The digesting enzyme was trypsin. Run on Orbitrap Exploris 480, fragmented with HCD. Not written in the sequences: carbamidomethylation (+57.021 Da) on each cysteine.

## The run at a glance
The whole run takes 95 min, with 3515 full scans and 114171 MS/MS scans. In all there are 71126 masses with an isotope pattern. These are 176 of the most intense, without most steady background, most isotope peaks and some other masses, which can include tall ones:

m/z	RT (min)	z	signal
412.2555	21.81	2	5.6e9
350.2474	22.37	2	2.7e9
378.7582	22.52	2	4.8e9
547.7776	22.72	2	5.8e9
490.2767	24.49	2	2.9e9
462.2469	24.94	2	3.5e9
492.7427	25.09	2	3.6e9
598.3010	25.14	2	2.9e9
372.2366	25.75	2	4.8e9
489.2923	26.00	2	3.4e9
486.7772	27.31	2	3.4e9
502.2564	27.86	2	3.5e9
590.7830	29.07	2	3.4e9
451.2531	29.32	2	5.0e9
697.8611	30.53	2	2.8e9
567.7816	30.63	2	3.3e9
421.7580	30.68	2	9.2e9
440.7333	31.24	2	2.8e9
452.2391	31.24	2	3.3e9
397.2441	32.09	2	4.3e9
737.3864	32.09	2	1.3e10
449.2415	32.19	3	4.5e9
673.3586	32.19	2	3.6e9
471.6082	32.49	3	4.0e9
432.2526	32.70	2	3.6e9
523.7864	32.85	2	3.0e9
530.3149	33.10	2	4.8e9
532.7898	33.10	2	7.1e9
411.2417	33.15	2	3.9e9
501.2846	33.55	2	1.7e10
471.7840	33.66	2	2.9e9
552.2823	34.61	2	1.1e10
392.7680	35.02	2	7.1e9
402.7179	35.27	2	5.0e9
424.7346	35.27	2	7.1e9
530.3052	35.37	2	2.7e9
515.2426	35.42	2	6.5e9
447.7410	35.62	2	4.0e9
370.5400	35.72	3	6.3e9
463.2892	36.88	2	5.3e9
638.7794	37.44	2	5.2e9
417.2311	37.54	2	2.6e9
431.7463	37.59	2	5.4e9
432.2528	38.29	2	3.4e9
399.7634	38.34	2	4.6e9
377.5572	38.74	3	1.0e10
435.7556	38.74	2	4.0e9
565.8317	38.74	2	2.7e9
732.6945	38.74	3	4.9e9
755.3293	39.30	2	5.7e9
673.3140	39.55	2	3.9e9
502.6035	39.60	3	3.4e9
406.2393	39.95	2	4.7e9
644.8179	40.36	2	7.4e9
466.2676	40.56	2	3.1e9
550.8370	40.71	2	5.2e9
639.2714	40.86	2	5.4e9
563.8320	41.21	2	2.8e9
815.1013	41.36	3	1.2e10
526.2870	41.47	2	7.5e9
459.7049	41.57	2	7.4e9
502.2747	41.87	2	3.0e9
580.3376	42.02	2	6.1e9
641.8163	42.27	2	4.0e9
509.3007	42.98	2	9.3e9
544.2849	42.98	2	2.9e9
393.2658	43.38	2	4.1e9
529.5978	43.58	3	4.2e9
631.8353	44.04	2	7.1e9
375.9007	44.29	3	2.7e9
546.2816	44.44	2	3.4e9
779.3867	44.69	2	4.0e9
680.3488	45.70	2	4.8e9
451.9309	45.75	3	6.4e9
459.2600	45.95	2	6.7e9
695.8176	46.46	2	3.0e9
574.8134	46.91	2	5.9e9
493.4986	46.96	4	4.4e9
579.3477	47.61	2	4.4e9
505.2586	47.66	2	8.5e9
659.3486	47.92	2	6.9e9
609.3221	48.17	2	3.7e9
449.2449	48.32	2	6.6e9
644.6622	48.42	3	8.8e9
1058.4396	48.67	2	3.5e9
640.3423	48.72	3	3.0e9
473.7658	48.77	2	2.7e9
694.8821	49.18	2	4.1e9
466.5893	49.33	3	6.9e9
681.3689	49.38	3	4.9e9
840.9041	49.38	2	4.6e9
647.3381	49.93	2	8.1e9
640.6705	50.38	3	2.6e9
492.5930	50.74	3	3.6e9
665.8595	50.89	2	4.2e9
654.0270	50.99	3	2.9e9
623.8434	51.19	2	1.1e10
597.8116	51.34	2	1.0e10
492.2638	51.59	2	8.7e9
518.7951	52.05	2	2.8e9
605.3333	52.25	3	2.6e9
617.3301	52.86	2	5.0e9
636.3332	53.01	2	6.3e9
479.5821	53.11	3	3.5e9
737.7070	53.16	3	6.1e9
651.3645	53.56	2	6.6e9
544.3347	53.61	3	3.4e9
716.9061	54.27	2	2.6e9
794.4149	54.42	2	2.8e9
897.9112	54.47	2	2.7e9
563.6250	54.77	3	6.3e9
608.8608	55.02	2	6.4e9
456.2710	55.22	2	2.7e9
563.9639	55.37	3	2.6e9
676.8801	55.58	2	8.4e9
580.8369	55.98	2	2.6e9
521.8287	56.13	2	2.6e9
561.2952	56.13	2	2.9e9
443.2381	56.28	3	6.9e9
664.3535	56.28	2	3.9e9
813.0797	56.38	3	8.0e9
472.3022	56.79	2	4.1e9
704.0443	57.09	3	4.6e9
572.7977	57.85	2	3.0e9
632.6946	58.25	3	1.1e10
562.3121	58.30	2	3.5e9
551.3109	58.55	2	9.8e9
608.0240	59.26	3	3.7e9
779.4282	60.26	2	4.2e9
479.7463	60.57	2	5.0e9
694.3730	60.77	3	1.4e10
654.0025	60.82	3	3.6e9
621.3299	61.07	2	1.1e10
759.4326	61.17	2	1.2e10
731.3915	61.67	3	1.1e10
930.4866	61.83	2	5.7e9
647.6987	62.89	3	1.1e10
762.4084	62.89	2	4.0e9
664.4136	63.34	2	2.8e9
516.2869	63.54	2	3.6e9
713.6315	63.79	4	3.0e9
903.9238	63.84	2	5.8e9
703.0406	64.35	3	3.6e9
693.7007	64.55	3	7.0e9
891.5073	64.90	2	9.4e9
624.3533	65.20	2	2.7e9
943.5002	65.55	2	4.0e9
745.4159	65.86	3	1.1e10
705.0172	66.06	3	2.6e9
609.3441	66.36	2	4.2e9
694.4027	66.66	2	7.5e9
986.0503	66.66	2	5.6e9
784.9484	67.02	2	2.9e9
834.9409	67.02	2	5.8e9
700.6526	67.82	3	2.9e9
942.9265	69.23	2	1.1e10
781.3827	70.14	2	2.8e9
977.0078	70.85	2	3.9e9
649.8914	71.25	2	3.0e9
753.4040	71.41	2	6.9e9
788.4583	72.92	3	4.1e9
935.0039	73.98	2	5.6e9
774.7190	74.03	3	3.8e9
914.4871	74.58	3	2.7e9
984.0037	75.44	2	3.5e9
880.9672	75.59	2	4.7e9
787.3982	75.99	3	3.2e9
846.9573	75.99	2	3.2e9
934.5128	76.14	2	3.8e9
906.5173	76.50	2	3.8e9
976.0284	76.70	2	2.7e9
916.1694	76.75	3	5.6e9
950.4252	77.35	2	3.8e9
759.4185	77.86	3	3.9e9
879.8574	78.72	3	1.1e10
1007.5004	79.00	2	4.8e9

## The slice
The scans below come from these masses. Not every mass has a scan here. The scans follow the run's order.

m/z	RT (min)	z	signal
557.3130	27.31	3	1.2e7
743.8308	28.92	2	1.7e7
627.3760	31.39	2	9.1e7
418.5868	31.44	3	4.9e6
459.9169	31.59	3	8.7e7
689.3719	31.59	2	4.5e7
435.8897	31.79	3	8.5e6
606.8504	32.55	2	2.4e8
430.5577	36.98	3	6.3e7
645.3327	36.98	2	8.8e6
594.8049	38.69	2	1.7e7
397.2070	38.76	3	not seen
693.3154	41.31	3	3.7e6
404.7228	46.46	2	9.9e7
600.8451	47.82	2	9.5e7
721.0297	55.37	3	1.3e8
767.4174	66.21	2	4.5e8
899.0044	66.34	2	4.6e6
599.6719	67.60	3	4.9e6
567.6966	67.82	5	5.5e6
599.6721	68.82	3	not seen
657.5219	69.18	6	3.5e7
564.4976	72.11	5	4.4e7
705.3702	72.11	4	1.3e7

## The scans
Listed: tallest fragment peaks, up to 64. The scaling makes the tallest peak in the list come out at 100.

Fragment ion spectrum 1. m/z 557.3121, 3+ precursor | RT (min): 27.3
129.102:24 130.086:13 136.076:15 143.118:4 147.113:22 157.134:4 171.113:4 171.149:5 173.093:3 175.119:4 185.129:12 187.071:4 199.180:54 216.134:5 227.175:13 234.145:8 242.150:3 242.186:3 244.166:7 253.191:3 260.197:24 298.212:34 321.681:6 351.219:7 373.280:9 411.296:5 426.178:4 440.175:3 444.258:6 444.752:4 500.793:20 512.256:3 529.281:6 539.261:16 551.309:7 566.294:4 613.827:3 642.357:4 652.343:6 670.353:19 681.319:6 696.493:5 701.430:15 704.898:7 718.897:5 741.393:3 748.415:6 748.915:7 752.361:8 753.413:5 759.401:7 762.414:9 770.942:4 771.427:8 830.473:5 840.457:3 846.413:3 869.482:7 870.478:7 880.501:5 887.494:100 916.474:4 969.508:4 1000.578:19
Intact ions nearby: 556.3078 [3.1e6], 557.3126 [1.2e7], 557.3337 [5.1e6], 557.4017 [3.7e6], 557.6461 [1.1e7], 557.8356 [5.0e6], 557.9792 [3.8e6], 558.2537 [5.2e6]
Putative IDs: {"EGDRVIIGETRPLSK": "99%"}
Fragment matches: {"y1-H2O": 129.10, "y1-NH3": 130.09, "internal-IG-CO": 143.12, "y1": 147.11, "internal-IG": 171.11, "b2": 187.07, "internal-II-CO": 199.18, "y2-H2O": 216.13, "internal-II": 227.18, "y2": 234.15, "y6++": 351.22, "y9++": 500.79, "b5-H2O": 539.26, "precursor-H2O+++": 551.31, "b11++": 613.83, "a6": 642.36, "b6-H2O": 652.34, "b6": 670.35, "y6": 701.43, "b13++": 718.90, "b14-H2O++": 753.41, "b14++": 762.41, "y14++": 770.94, "y7": 830.47, "b8": 840.46, "y8-H2O": 869.48, "y8-H2O M+1": 870.48, "y8": 887.49, "b9": 969.51, "y9": 1000.58}

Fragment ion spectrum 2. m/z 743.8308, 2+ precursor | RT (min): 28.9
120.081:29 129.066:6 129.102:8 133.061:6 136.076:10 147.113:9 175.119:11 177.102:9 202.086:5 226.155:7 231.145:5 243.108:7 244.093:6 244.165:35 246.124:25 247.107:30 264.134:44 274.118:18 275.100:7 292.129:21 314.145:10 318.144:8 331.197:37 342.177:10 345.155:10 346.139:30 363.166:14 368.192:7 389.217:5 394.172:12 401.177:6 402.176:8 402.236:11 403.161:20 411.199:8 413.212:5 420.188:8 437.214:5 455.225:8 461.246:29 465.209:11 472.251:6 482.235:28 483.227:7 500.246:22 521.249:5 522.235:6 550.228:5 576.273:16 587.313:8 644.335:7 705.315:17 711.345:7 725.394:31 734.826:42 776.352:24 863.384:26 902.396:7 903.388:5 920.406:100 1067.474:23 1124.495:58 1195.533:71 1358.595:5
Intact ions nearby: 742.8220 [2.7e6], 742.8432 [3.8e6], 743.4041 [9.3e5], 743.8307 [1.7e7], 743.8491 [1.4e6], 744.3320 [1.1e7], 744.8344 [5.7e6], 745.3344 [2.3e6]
Putative IDs: {"QYAGFGSAEDTNAR": "99%"}
Fragment matches: {"imm F": 120.08, "internal-AG": 129.07, "imm Y": 136.08, "y1": 175.12, "a2": 264.13, "b2-H2O": 274.12, "b2-NH3": 275.10, "b2": 292.13, "b3-H2O": 345.16, "b3-NH3": 346.14, "b3": 363.17, "b4-H2O": 402.18, "b4-NH3": 403.16, "b4": 420.19, "y4": 461.25, "b5-NH3": 550.23, "y5": 576.27, "y6": 705.32, "precursor-H2O++": 734.83, "y7": 776.35, "y8": 863.38, "y9-H2O": 902.40, "y9": 920.41, "y10": 1067.47, "y11": 1124.50, "y12": 1195.53, "y13": 1358.60}

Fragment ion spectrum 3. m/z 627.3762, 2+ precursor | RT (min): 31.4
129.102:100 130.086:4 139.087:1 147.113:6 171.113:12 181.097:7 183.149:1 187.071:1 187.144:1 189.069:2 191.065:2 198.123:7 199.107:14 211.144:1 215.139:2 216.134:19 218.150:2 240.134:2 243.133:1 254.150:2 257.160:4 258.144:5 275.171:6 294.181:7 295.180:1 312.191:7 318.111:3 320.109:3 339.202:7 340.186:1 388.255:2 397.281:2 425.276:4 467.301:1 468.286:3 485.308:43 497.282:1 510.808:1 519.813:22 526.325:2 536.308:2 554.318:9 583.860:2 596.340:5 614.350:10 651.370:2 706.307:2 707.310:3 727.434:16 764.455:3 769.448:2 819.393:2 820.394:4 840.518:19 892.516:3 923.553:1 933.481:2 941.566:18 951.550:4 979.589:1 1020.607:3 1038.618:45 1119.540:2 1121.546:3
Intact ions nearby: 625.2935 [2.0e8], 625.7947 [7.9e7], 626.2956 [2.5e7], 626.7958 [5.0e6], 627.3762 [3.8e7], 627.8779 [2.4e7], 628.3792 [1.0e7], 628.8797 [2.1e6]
Putative IDs: {"SKPTLLEPLQK": "99%"}
Fragment matches: {"y1-H2O": 129.10, "y1-NH3": 130.09, "y1": 147.11, "internal-PL-CO": 183.15, "internal-TL-CO": 187.14, "b2-H2O": 198.12, "b2-NH3": 199.11, "internal-PL": 211.14, "internal-TL": 215.14, "b2": 216.13, "internal-LE": 243.13, "y2-H2O": 257.16, "y2-NH3": 258.14, "y2": 275.17, "b3-H2O": 295.18, "b6-NH3++": 312.19, "internal-PLQ": 339.20, "internal-LEP": 340.19, "y3": 388.26, "internal-PTLL": 425.28, "y4": 485.31, "y9-H2O++": 510.81, "y9++": 519.81, "b10++": 554.32, "y10++": 583.86, "y5-H2O": 596.34, "y5": 614.35, "internal-PTLLEP": 651.37, "y6": 727.43, "b7": 769.45, "y7": 840.52, "y8-H2O": 923.55, "y8": 941.57, "b9": 979.59, "y9-H2O": 1020.61, "y9": 1038.62}

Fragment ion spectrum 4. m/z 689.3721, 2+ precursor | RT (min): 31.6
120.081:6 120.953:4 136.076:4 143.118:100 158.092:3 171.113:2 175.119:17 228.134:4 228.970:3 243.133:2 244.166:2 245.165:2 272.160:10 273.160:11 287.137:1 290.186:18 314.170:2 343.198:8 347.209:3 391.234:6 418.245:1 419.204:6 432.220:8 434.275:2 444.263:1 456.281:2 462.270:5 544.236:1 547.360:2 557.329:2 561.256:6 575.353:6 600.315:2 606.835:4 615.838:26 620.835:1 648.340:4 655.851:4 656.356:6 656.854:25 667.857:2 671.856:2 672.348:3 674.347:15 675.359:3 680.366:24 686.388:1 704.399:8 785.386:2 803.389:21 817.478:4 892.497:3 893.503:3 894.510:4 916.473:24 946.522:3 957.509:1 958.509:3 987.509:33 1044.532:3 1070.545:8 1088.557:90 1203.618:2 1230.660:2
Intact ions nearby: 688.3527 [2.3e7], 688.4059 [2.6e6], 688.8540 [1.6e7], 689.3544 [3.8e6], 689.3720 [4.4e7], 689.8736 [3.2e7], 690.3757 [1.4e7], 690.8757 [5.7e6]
Putative IDs: {"FK[Methyl]TALEIEQER": "90%"}
Fragment matches: {"imm F": 120.08, "y1-NH3": 158.09, "y1": 175.12, "internal-LE": 243.13, "internal-K[Methyl]T": 244.17, "b2-NH3": 273.16, "y2-NH3": 287.14, "b2": 290.19, "internal-ALE": 314.17, "b3": 391.23, "y3": 432.22, "a4": 434.28, "b4-H2O": 444.26, "b4": 462.27, "y4-NH3": 544.24, "a5": 547.36, "b5": 575.35, "y10-H2O++": 606.84, "y10++": 615.84, "y5": 674.35, "precursor-H2O++": 680.37, "b6-H2O": 686.39, "b6": 704.40, "y6-H2O": 785.39, "y6": 803.39, "b7": 817.48, "y7": 916.47, "b8": 946.52, "y8": 987.51, "y9-H2O": 1070.55, "y9": 1088.56, "b10": 1203.62, "y10": 1230.66}

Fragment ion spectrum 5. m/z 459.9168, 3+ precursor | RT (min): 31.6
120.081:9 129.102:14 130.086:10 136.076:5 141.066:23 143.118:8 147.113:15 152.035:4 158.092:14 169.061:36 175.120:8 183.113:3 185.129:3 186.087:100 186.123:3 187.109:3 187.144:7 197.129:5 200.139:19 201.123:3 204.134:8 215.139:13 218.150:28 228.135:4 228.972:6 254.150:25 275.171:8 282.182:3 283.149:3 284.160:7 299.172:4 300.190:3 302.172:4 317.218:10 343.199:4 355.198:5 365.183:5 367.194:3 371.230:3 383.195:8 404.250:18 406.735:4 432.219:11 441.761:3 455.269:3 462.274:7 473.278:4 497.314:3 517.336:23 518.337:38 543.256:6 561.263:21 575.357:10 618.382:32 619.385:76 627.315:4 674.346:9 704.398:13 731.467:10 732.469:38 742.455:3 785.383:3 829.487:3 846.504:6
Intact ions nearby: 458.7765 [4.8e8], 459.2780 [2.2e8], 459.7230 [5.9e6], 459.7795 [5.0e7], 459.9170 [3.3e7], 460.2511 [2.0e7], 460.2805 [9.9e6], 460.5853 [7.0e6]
Putative IDs: {"FK[Methyl]TALEIEQER": "35%"}
Fragment matches: {"imm F": 120.08, "y1-NH3": 158.09, "y1": 175.12, "y3": 432.22, "b4": 462.27, "y4-H2O": 543.26, "y4": 561.26, "b5": 575.36, "y5": 674.35, "b6": 704.40, "y6-H2O": 785.38}

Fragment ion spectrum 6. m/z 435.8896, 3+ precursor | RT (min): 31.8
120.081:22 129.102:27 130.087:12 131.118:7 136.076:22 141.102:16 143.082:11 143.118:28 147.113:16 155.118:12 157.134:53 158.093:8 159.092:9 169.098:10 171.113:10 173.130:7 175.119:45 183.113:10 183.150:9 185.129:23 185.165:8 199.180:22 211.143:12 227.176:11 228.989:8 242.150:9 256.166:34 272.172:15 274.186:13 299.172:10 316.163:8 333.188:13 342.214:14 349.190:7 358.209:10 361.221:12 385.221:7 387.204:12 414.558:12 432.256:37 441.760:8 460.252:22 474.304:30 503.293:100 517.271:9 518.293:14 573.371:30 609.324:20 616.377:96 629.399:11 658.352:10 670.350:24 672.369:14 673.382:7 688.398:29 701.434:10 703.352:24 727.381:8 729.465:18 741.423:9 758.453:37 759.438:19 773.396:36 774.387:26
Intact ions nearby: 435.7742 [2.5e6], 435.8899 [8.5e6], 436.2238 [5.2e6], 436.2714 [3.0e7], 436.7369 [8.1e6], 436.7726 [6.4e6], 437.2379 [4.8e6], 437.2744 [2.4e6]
Putative IDs: {"M[Oxidation]FEPIYK[Methyl]YGK": "25%"}
Fragment matches: {"imm F": 120.08, "y1-H2O": 129.10, "y1-NH3": 130.09, "imm Y": 136.08, "y1": 147.11, "y3-H2O": 349.19, "precursor-CH4SO+++": 414.56, "y7++": 441.76, "y5": 672.37}

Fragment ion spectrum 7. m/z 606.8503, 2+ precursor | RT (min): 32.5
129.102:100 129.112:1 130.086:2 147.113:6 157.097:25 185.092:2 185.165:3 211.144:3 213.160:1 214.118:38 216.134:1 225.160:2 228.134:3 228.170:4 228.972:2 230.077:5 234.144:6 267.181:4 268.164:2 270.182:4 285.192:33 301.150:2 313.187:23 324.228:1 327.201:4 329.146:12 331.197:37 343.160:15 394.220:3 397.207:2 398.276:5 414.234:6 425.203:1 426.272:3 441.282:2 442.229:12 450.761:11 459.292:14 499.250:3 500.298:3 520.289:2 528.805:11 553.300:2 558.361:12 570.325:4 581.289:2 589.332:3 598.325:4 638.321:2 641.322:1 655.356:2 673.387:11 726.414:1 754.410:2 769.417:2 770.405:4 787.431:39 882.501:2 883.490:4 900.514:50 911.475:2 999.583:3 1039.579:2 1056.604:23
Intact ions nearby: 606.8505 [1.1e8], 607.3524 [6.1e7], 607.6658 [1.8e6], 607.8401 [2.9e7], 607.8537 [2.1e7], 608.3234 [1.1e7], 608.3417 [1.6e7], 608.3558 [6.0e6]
Putative IDs: {"GVGVINDVKPSK": "99%"}
Fragment matches: {"a2": 129.10, "y1-NH3": 130.09, "y1": 147.11, "b2": 157.10, "internal-PS": 185.09, "internal-VI-CO": 185.17, "internal-VI": 213.16, "b3": 214.12, "y2-H2O": 216.13, "internal-IN": 228.13, "internal-VK": 228.17, "internal-ND": 230.08, "y2": 234.14, "internal-GVI": 270.18, "a4": 285.19, "b4": 313.19, "internal-VIN": 327.20, "internal-NDV": 329.15, "y3": 331.20, "internal-IND": 343.16, "y7++": 394.22, "a5": 398.28, "b5": 426.27, "y4-H2O": 441.28, "internal-VIND": 442.23, "y8++": 450.76, "y4": 459.29, "y9++": 500.30, "y10-NH3++": 520.29, "y10++": 528.81, "y5": 558.36, "b7-NH3": 638.32, "y6": 673.39, "a8": 726.41, "b8": 754.41, "y7-H2O": 769.42, "y7-NH3": 770.41, "y7": 787.43, "b9": 882.50, "y8-NH3": 883.49, "y8": 900.51, "y9": 999.58, "y10-NH3": 1039.58, "y10": 1056.60}

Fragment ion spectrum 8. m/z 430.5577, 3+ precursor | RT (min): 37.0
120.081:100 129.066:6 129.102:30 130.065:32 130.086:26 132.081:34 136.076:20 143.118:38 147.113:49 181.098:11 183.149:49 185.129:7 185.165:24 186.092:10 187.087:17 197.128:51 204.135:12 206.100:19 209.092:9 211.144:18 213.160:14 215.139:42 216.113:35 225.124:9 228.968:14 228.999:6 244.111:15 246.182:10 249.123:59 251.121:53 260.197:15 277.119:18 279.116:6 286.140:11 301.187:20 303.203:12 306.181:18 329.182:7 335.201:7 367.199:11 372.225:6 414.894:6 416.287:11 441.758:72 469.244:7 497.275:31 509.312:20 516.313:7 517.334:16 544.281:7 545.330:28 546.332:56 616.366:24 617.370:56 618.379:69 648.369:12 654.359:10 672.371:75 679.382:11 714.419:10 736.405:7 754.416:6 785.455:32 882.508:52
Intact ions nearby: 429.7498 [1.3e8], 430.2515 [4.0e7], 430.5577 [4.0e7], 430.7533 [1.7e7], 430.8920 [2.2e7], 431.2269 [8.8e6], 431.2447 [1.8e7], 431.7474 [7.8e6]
Putative IDs: {"MFEPIYK[Methyl]YGK": "90%"}
Fragment matches: {"imm F": 120.08, "y1-H2O": 129.10, "y1-NH3": 130.09, "imm Y": 136.08, "y1": 147.11, "y2": 204.14, "a2": 251.12, "b2": 279.12, "y3": 367.20, "y7++": 441.76, "internal-YK[Methyl]Y": 469.24, "y8-H2O++": 497.28, "y4": 509.31, "y5": 672.37, "internal-PIYK[Methyl]Y": 679.38, "internal-PIYK[Methyl]YG": 736.41, "y6": 785.46, "y7": 882.51}

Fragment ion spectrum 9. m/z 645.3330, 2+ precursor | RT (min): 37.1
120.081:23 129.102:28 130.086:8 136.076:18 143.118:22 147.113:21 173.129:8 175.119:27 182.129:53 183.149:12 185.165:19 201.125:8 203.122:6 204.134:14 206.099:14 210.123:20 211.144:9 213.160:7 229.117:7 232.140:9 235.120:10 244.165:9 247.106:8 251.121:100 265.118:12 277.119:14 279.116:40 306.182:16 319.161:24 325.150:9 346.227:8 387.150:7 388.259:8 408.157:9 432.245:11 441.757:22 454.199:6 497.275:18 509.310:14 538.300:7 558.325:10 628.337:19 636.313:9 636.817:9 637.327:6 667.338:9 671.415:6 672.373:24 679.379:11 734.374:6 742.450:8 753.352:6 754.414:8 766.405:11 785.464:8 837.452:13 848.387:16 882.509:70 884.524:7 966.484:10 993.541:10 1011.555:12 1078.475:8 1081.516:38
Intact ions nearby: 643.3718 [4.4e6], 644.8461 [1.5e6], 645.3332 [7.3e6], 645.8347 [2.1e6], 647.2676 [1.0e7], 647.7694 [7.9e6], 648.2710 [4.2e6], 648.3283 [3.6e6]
The same neutral mass as scan 8, in a different charge state and at about the same time. The peaks in common include scan 8's b2, y1, y2, y4, y5, y6, y7 and y7++.
Putative IDs: {"MFEPIYK[Methyl]YGK": "90%"}
Fragment matches: {"imm F": 120.08, "y1-H2O": 129.10, "y1-NH3": 130.09, "imm Y": 136.08, "y1": 147.11, "internal-PI-CO": 183.15, "y2": 204.13, "internal-PI": 211.14, "a2": 251.12, "internal-FE": 277.12, "b2": 279.12, "internal-YK[Methyl]": 306.18, "b3": 408.16, "y7++": 441.76, "y8-H2O++": 497.28, "y4": 509.31, "precursor-NH3++": 636.82, "y5": 672.37, "internal-PIYK[Methyl]Y": 679.38, "y6": 785.46, "y7": 882.51, "y8-H2O": 993.54, "y8": 1011.56}

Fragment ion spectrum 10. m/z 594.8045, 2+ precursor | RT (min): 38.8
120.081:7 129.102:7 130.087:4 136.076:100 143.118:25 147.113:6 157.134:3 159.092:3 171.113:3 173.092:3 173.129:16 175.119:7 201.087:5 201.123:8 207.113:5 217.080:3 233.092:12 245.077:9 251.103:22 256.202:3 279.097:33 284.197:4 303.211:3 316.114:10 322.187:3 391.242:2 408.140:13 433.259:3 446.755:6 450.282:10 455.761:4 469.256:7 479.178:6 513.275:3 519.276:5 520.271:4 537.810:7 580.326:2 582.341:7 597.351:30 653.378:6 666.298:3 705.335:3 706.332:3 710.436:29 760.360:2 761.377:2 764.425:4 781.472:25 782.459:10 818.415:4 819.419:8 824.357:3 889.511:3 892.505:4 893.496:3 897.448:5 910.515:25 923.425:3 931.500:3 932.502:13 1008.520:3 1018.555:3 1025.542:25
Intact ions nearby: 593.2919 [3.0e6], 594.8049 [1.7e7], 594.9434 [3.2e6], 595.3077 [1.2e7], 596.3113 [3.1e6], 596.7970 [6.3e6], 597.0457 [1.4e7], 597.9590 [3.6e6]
Putative IDs: {"YDEALFFRK": "99%"}
Fragment matches: {"imm F": 120.08, "y1-H2O": 129.10, "y1-NH3": 130.09, "imm Y": 136.08, "y1": 147.11, "internal-EA-CO": 173.09, "internal-EA": 201.09, "internal-DE-CO": 217.08, "internal-DE": 245.08, "a2": 251.10, "b2": 279.10, "y2": 303.21, "internal-DEA": 316.11, "y6++": 391.24, "b3": 408.14, "y3-NH3": 433.26, "y7-H2O++": 446.76, "y3": 450.28, "y7++": 455.76, "b4": 479.18, "y8++": 513.28, "y4-NH3": 580.33, "y4": 597.35, "y5": 710.44, "y6": 781.47, "y7-H2O": 892.51, "y7-NH3": 893.50, "y7": 910.52, "y8-NH3": 1008.52, "y8": 1025.54}

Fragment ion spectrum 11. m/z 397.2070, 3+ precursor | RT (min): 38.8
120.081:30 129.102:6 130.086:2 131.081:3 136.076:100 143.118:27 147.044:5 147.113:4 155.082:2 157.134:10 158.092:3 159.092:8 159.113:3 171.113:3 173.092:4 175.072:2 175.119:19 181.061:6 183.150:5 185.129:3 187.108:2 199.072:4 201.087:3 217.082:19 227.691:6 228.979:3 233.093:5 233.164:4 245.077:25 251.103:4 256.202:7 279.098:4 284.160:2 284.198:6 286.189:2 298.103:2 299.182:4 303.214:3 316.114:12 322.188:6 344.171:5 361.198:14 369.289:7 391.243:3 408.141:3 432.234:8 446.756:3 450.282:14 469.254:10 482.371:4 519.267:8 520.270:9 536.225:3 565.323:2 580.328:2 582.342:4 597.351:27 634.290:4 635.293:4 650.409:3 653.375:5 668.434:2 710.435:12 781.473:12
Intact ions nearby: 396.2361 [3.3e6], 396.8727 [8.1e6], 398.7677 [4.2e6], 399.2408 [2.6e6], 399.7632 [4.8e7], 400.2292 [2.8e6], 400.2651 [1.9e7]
Putative IDs: {"YDEALFFRK isolated at M+1": "99%"}
Fragment matches: {"imm F": 120.08, "y1-H2O": 129.10, "y1-NH3": 130.09, "imm Y": 136.08, "y1": 147.11, "internal-AL-CO": 157.13, "internal-EA-CO": 173.09, "internal-AL": 185.13, "internal-EA": 201.09, "internal-DE-CO": 217.08, "internal-DE": 245.08, "a2": 251.10, "b2": 279.10, "y2-NH3": 286.19, "internal-DEA-H2O": 298.10, "y4++": 299.18, "y2": 303.21, "internal-DEA": 316.11, "y6++": 391.24, "b3": 408.14, "y7-H2O++": 446.76, "y3": 450.28, "y4-NH3": 580.33, "y4": 597.35, "y5": 710.44, "y6": 781.47}

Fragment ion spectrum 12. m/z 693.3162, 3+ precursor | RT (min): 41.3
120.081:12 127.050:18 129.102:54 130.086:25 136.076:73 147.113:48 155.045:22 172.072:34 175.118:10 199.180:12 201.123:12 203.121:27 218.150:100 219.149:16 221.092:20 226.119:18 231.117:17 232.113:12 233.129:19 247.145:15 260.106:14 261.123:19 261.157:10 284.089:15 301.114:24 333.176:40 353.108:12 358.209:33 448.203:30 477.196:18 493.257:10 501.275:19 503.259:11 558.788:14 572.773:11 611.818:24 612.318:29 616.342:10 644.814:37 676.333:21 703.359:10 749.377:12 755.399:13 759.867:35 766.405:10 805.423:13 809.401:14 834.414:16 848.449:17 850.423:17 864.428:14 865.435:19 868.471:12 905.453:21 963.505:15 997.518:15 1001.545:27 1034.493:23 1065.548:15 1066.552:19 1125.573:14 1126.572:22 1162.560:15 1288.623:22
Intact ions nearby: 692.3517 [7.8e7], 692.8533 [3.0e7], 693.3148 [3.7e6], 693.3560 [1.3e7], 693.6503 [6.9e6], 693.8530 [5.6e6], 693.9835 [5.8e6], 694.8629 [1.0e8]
Putative IDs: {"GNECVMVGDDPVKDCLAAK": "99%"}
Fragment matches: {"y1-H2O": 129.10, "y1-NH3": 130.09, "y1": 147.11, "b2-NH3": 155.05, "b2": 172.07, "y2-NH3": 201.12, "y2": 218.15, "b3-NH3": 284.09, "b3": 301.11, "y9++": 501.28, "y10++": 558.79, "y12++": 644.81, "y14++": 759.87, "y7": 805.42, "y15++": 809.40, "y9": 1001.55, "y12": 1288.62}

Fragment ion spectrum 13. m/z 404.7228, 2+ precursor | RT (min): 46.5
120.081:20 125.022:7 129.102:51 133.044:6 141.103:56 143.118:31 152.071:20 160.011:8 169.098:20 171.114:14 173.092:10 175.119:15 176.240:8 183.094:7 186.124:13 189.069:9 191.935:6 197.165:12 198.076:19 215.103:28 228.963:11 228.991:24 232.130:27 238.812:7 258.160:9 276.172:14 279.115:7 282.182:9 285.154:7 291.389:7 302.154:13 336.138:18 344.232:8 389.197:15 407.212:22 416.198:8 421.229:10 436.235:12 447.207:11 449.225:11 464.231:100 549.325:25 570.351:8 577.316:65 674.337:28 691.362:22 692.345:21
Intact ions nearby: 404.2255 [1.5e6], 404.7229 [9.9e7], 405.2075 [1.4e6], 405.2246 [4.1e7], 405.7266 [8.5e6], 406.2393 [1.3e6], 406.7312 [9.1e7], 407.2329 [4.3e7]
Putative IDs: {"KFMGLNV": "98%"}
Fragment matches: {"imm F": 120.08, "internal-GL-CO": 143.12, "internal-GL": 171.11, "internal-MG": 189.07, "y2-NH3": 215.10, "y2": 232.13, "b2-H2O": 258.16, "b2": 276.17, "internal-FM": 279.12, "internal-GLN": 285.15, "internal-MGL": 302.15, "internal-FMG": 336.14, "b3-H2O": 389.20, "b3": 407.21, "internal-MGLN": 416.20, "b4-NH3": 447.21, "internal-FMGL": 449.23, "b4": 464.23, "a5": 549.33, "b5": 577.32, "b6-NH3": 674.34, "b6": 691.36}

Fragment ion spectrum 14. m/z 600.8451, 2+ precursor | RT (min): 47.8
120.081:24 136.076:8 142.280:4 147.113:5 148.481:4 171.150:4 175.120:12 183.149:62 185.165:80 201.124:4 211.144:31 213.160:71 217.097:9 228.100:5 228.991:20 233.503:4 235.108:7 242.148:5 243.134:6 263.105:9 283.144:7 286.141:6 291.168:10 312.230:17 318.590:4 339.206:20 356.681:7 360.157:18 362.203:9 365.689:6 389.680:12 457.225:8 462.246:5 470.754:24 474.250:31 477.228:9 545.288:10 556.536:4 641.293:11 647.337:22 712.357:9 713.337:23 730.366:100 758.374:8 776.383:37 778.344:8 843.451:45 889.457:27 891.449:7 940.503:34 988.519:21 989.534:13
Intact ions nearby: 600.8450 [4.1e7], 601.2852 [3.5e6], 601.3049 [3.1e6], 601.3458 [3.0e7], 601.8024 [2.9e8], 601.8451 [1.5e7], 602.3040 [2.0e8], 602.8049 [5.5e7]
Putative IDs: {"LVVIEGIDASGK": "99%"}
Fragment matches: {"y1": 147.11, "a2": 185.17, "b2": 213.16, "internal-GID": 286.14, "y3": 291.17, "b3": 312.23, "y4": 362.20, "y5": 477.23, "y7": 647.34, "y8-H2O": 758.37, "y8": 776.38, "y9": 889.46, "y10": 988.52}

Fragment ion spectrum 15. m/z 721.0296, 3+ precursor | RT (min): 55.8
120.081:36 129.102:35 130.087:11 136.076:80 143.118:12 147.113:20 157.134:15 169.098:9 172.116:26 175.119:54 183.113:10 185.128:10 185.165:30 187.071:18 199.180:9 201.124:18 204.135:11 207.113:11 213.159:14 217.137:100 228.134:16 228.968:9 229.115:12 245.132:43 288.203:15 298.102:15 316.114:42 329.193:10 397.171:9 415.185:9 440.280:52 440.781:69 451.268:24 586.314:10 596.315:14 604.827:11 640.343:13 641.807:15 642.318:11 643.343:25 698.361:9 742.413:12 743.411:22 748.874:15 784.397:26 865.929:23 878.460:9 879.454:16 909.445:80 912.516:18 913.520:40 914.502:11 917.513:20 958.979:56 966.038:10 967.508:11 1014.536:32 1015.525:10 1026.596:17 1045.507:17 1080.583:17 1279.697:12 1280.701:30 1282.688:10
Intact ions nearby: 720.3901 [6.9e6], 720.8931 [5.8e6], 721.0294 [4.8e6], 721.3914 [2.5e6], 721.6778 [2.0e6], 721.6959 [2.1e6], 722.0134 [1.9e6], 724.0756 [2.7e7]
Putative IDs: unidentified

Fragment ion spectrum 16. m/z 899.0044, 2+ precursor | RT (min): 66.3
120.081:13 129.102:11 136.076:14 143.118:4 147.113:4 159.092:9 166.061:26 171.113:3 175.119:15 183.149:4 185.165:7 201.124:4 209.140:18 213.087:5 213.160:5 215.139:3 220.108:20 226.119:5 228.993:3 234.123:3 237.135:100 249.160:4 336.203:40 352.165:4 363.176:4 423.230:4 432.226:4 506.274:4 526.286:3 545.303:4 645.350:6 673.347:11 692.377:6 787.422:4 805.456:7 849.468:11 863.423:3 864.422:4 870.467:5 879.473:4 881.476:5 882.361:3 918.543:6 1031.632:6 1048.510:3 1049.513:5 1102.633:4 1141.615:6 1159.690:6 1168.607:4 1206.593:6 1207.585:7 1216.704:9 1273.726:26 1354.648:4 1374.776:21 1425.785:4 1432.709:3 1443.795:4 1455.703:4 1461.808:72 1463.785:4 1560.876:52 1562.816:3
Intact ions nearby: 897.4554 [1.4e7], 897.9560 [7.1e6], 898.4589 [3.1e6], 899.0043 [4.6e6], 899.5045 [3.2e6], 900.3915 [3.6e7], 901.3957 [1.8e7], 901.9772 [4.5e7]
Putative IDs: {"VHVSTGGGALLLFLAGER": "99%"}
Fragment matches: {"imm F": 120.08, "y1": 175.12, "a2": 209.14, "b2": 237.14, "b3": 336.20, "b4": 423.23, "y4": 432.23, "b5-H2O": 506.27, "y5": 545.30, "y6": 692.38, "y7": 805.46, "y17++": 849.47, "b10": 879.47, "y8": 918.54, "y9": 1031.63, "y11": 1159.69, "y12": 1216.70, "y13": 1273.73, "y14": 1374.78, "y15-H2O": 1443.80, "y15": 1461.81, "y16": 1560.88}

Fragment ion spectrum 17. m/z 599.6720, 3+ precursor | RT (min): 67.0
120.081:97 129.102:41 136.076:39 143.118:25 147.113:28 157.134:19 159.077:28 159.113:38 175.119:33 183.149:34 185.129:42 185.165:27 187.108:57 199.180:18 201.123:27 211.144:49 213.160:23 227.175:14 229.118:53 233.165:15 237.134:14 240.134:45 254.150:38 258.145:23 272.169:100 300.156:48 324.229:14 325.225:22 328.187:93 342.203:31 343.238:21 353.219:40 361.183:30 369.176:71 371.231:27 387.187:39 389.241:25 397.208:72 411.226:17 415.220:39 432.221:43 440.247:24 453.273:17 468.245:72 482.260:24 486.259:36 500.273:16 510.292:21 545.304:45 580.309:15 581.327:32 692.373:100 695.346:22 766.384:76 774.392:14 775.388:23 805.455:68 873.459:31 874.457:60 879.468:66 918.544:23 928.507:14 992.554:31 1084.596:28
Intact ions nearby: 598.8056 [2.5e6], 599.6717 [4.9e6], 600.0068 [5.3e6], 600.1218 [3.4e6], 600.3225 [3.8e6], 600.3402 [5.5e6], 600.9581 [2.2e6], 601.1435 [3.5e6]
The same neutral mass as scan 16, at another charge. The peaks in common include that scan's b2, b10, y1, y4, y5, y6, y7 and y8.
Putative IDs: {"VHVSTGGGALLLFLAGER": "99%"}
Fragment matches: {"imm F": 120.08, "y1": 175.12, "b2": 237.13, "y3": 361.18, "y4": 432.22, "y5": 545.30, "y6": 692.37, "b8": 695.35, "b9": 766.38, "y7": 805.46, "b10": 879.47, "y8": 918.54, "b11": 992.55}

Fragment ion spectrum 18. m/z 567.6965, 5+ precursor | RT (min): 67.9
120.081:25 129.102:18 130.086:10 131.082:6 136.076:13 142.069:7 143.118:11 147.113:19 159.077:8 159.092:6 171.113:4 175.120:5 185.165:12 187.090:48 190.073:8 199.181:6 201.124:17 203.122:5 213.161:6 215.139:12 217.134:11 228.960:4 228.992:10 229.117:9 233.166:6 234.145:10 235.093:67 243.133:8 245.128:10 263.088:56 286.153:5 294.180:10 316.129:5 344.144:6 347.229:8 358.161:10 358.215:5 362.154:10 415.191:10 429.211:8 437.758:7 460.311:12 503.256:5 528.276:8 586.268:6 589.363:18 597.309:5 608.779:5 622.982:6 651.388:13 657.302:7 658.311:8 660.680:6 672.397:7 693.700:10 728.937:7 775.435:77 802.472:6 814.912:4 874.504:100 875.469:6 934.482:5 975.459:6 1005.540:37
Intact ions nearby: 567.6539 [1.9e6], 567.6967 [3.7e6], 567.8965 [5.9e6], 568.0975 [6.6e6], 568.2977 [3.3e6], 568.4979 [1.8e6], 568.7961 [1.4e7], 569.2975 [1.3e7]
Putative IDs: {"LEDLDAVVLTHAHLDHSGM[Oxidation]IPFLFK": "99%"}
Fragment matches: {"imm F": 120.08, "y1-H2O": 129.10, "y1-NH3": 130.09, "y1": 147.11, "a2": 215.14, "b2": 243.13, "y2": 294.18, "b3": 358.16, "y9++": 528.28, "b5": 586.27, "b17+++": 622.98, "y5": 651.39, "b6": 657.30, "y17+++": 660.68, "y18+++": 693.70, "y14++": 814.91}

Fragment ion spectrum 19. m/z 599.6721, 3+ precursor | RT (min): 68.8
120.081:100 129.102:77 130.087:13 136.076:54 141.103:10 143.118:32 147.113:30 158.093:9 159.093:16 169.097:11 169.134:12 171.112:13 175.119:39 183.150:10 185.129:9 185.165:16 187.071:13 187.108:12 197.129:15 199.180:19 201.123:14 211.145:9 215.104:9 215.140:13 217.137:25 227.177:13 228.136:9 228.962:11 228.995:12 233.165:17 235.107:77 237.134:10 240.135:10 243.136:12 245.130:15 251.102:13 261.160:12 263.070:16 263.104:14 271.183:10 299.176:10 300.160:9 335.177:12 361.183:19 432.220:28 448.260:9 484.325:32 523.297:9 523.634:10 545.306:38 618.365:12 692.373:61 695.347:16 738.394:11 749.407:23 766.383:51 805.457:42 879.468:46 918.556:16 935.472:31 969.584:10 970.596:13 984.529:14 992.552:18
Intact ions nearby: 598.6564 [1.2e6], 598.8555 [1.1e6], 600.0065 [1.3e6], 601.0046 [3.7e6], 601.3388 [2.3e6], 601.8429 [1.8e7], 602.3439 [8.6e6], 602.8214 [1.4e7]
Same neutral mass as scan 16, at another charge, but 2 min later. Shared peaks include that scan's b2, b10, y1, y4, y5, y6 and y7.
Putative IDs: {"VHVSTGGGALLLFLAGER": "99%"}
Fragment matches: {"imm F": 120.08, "y1-NH3": 158.09, "y1": 175.12, "b2": 237.13, "y3": 361.18, "y4": 432.22, "y5": 545.31, "y6": 692.37, "b8": 695.35, "a9": 738.39, "b9": 766.38, "y7": 805.46, "b10": 879.47, "b11": 992.55}
Likely also present: DFGEMGLLGMK, charge 2, m/z 599.29; its peaks: y1 147.11, b2 263.10, y3 335.18, y4 448.26, y6 618.37, y7 749.41, y9 935.47

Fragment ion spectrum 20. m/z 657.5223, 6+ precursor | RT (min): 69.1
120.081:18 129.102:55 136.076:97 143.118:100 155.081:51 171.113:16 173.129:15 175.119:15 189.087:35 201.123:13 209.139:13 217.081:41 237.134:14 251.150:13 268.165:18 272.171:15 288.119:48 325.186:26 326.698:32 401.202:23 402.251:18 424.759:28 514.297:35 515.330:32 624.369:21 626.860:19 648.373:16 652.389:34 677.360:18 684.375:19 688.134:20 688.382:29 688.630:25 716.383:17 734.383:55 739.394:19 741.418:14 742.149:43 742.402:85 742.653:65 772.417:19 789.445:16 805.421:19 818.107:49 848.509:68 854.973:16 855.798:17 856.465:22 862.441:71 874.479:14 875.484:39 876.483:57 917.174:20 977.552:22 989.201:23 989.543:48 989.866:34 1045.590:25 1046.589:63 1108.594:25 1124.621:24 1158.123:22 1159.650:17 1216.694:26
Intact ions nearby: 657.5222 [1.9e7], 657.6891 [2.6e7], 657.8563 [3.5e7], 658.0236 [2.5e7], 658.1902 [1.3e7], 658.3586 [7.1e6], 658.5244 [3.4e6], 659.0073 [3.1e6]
Putative IDs: not identified

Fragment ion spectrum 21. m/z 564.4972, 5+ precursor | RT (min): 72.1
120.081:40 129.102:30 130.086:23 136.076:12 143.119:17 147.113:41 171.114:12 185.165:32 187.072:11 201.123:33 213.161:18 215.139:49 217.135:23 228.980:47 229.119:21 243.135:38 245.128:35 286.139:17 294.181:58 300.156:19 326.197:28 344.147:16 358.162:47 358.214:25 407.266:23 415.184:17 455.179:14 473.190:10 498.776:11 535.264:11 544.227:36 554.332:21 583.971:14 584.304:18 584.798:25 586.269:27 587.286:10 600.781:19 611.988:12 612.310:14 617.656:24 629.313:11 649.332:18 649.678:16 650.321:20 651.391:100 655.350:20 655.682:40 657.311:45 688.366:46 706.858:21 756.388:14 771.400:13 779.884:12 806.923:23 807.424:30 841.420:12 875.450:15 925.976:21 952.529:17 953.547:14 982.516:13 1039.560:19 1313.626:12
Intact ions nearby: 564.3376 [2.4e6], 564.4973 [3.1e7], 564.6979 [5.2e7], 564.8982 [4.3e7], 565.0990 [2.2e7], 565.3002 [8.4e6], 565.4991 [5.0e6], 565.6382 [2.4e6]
Relative to scan 18, the neutral mass is about 16.00 Da lighter. Shared peaks include that scan's b2, b3, b5, b6, y1, y2 and y5. Moved by the same mass, divided by the ion's charge: scan 18's y14++ to 806.92, y17+++ to 655.35, y18+++ to 688.37.
Putative IDs: {"LEDLDAVVLTHAHLDHSGMIPFLFK": "99%"}
Fragment matches: {"imm F": 120.08, "y1-H2O": 129.10, "y1-NH3": 130.09, "internal-AV-CO": 143.12, "y1": 147.11, "internal-AV": 171.11, "internal-VL-CO": 185.17, "internal-DA": 187.07, "internal-DL-CO": 201.12, "internal-VL": 213.16, "a2": 215.14, "internal-PF-CO": 217.14, "internal-DL": 229.12, "b2": 243.14, "internal-PF": 245.13, "internal-DAV": 286.14, "y2": 294.18, "internal-LDA": 300.16, "y5++": 326.20, "internal-DLD": 344.15, "b3": 358.16, "internal-IPF": 358.21, "y3": 407.27, "internal-DLDA": 415.18, "internal-EDLD": 473.19, "y4": 554.33, "y15+++": 583.97, "y15+++ M+1": 584.30, "b5": 586.27, "y16+++": 617.66, "a6": 629.31, "y5": 651.39, "y17+++": 655.35, "y17+++ M+1": 655.68, "b6": 657.31, "y18+++": 688.37, "b7": 756.39, "y13++": 771.40, "y14++": 806.92, "y14++ M+1": 807.42, "y15++": 875.45, "y16++": 925.98, "y8": 952.53, "y17++": 982.52, "y9": 1039.56}

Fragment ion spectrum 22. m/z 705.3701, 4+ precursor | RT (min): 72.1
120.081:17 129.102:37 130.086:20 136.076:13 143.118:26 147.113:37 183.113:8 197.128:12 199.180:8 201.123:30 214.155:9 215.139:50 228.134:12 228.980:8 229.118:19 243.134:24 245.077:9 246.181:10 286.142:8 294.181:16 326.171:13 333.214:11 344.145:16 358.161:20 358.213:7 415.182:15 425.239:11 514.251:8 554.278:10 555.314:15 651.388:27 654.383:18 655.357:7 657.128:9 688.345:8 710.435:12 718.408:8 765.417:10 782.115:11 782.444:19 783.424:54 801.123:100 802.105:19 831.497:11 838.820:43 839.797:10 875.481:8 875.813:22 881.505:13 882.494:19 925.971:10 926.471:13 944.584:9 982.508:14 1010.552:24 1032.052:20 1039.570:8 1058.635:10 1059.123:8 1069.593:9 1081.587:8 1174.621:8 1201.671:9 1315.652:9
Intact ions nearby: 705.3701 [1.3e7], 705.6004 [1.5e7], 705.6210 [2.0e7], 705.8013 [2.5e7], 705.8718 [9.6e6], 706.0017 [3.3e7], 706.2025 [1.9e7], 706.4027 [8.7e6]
The same neutral mass as scan 21, in a different charge state and at about the same time. The peaks in common include that scan's b3, y1, y2, y5, y9, y16++, y17++ and y17+++.
Putative IDs: {"LEDLDAVVLTHAHLDHSGMIPFLFK": "99%"}
Fragment matches: {"imm F": 120.08, "y1-H2O": 129.10, "y1-NH3": 130.09, "y1": 147.11, "a2": 215.14, "b2": 243.13, "internal-DAV": 286.14, "y2": 294.18, "internal-DLD": 344.15, "b3": 358.16, "internal-IPF": 358.21, "internal-DLDA": 415.18, "y5": 651.39, "y17+++": 655.36, "y21+++": 783.42, "y16++": 925.97, "y16++ M+1": 926.47, "y17++": 982.51, "y18++": 1032.05, "y9": 1039.57, "b10": 1069.59, "y19++": 1081.59, "y21++": 1174.62}

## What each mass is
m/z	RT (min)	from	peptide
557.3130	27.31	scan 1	EGDRVIIGETRPLSK
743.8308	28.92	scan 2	QYAGFGSAEDTNAR
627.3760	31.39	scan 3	SKPTLLEPLQK
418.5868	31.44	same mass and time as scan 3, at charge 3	SKPTLLEPLQK
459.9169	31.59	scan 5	FK[Methyl]TALEIEQER (only a guess)
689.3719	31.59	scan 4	FK[Methyl]TALEIEQER
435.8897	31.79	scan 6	M[Oxidation]FEPIYK[Methyl]YGK (only a guess)
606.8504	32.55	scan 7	GVGVINDVKPSK
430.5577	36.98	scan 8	MFEPIYK[Methyl]YGK
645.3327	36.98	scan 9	MFEPIYK[Methyl]YGK
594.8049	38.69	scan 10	YDEALFFRK
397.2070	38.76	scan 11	YDEALFFRK isolated at M+1
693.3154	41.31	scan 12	GNECVMVGDDPVKDCLAAK
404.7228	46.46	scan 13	KFMGLNV
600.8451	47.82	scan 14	LVVIEGIDASGK
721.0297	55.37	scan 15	unknown
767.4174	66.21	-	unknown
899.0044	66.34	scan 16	VHVSTGGGALLLFLAGER
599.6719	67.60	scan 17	VHVSTGGGALLLFLAGER
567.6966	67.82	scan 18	LEDLDAVVLTHAHLDHSGM[Oxidation]IPFLFK
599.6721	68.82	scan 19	VHVSTGGGALLLFLAGER
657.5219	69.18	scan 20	unknown
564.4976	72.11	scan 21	LEDLDAVVLTHAHLDHSGMIPFLFK
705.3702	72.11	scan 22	LEDLDAVVLTHAHLDHSGMIPFLFK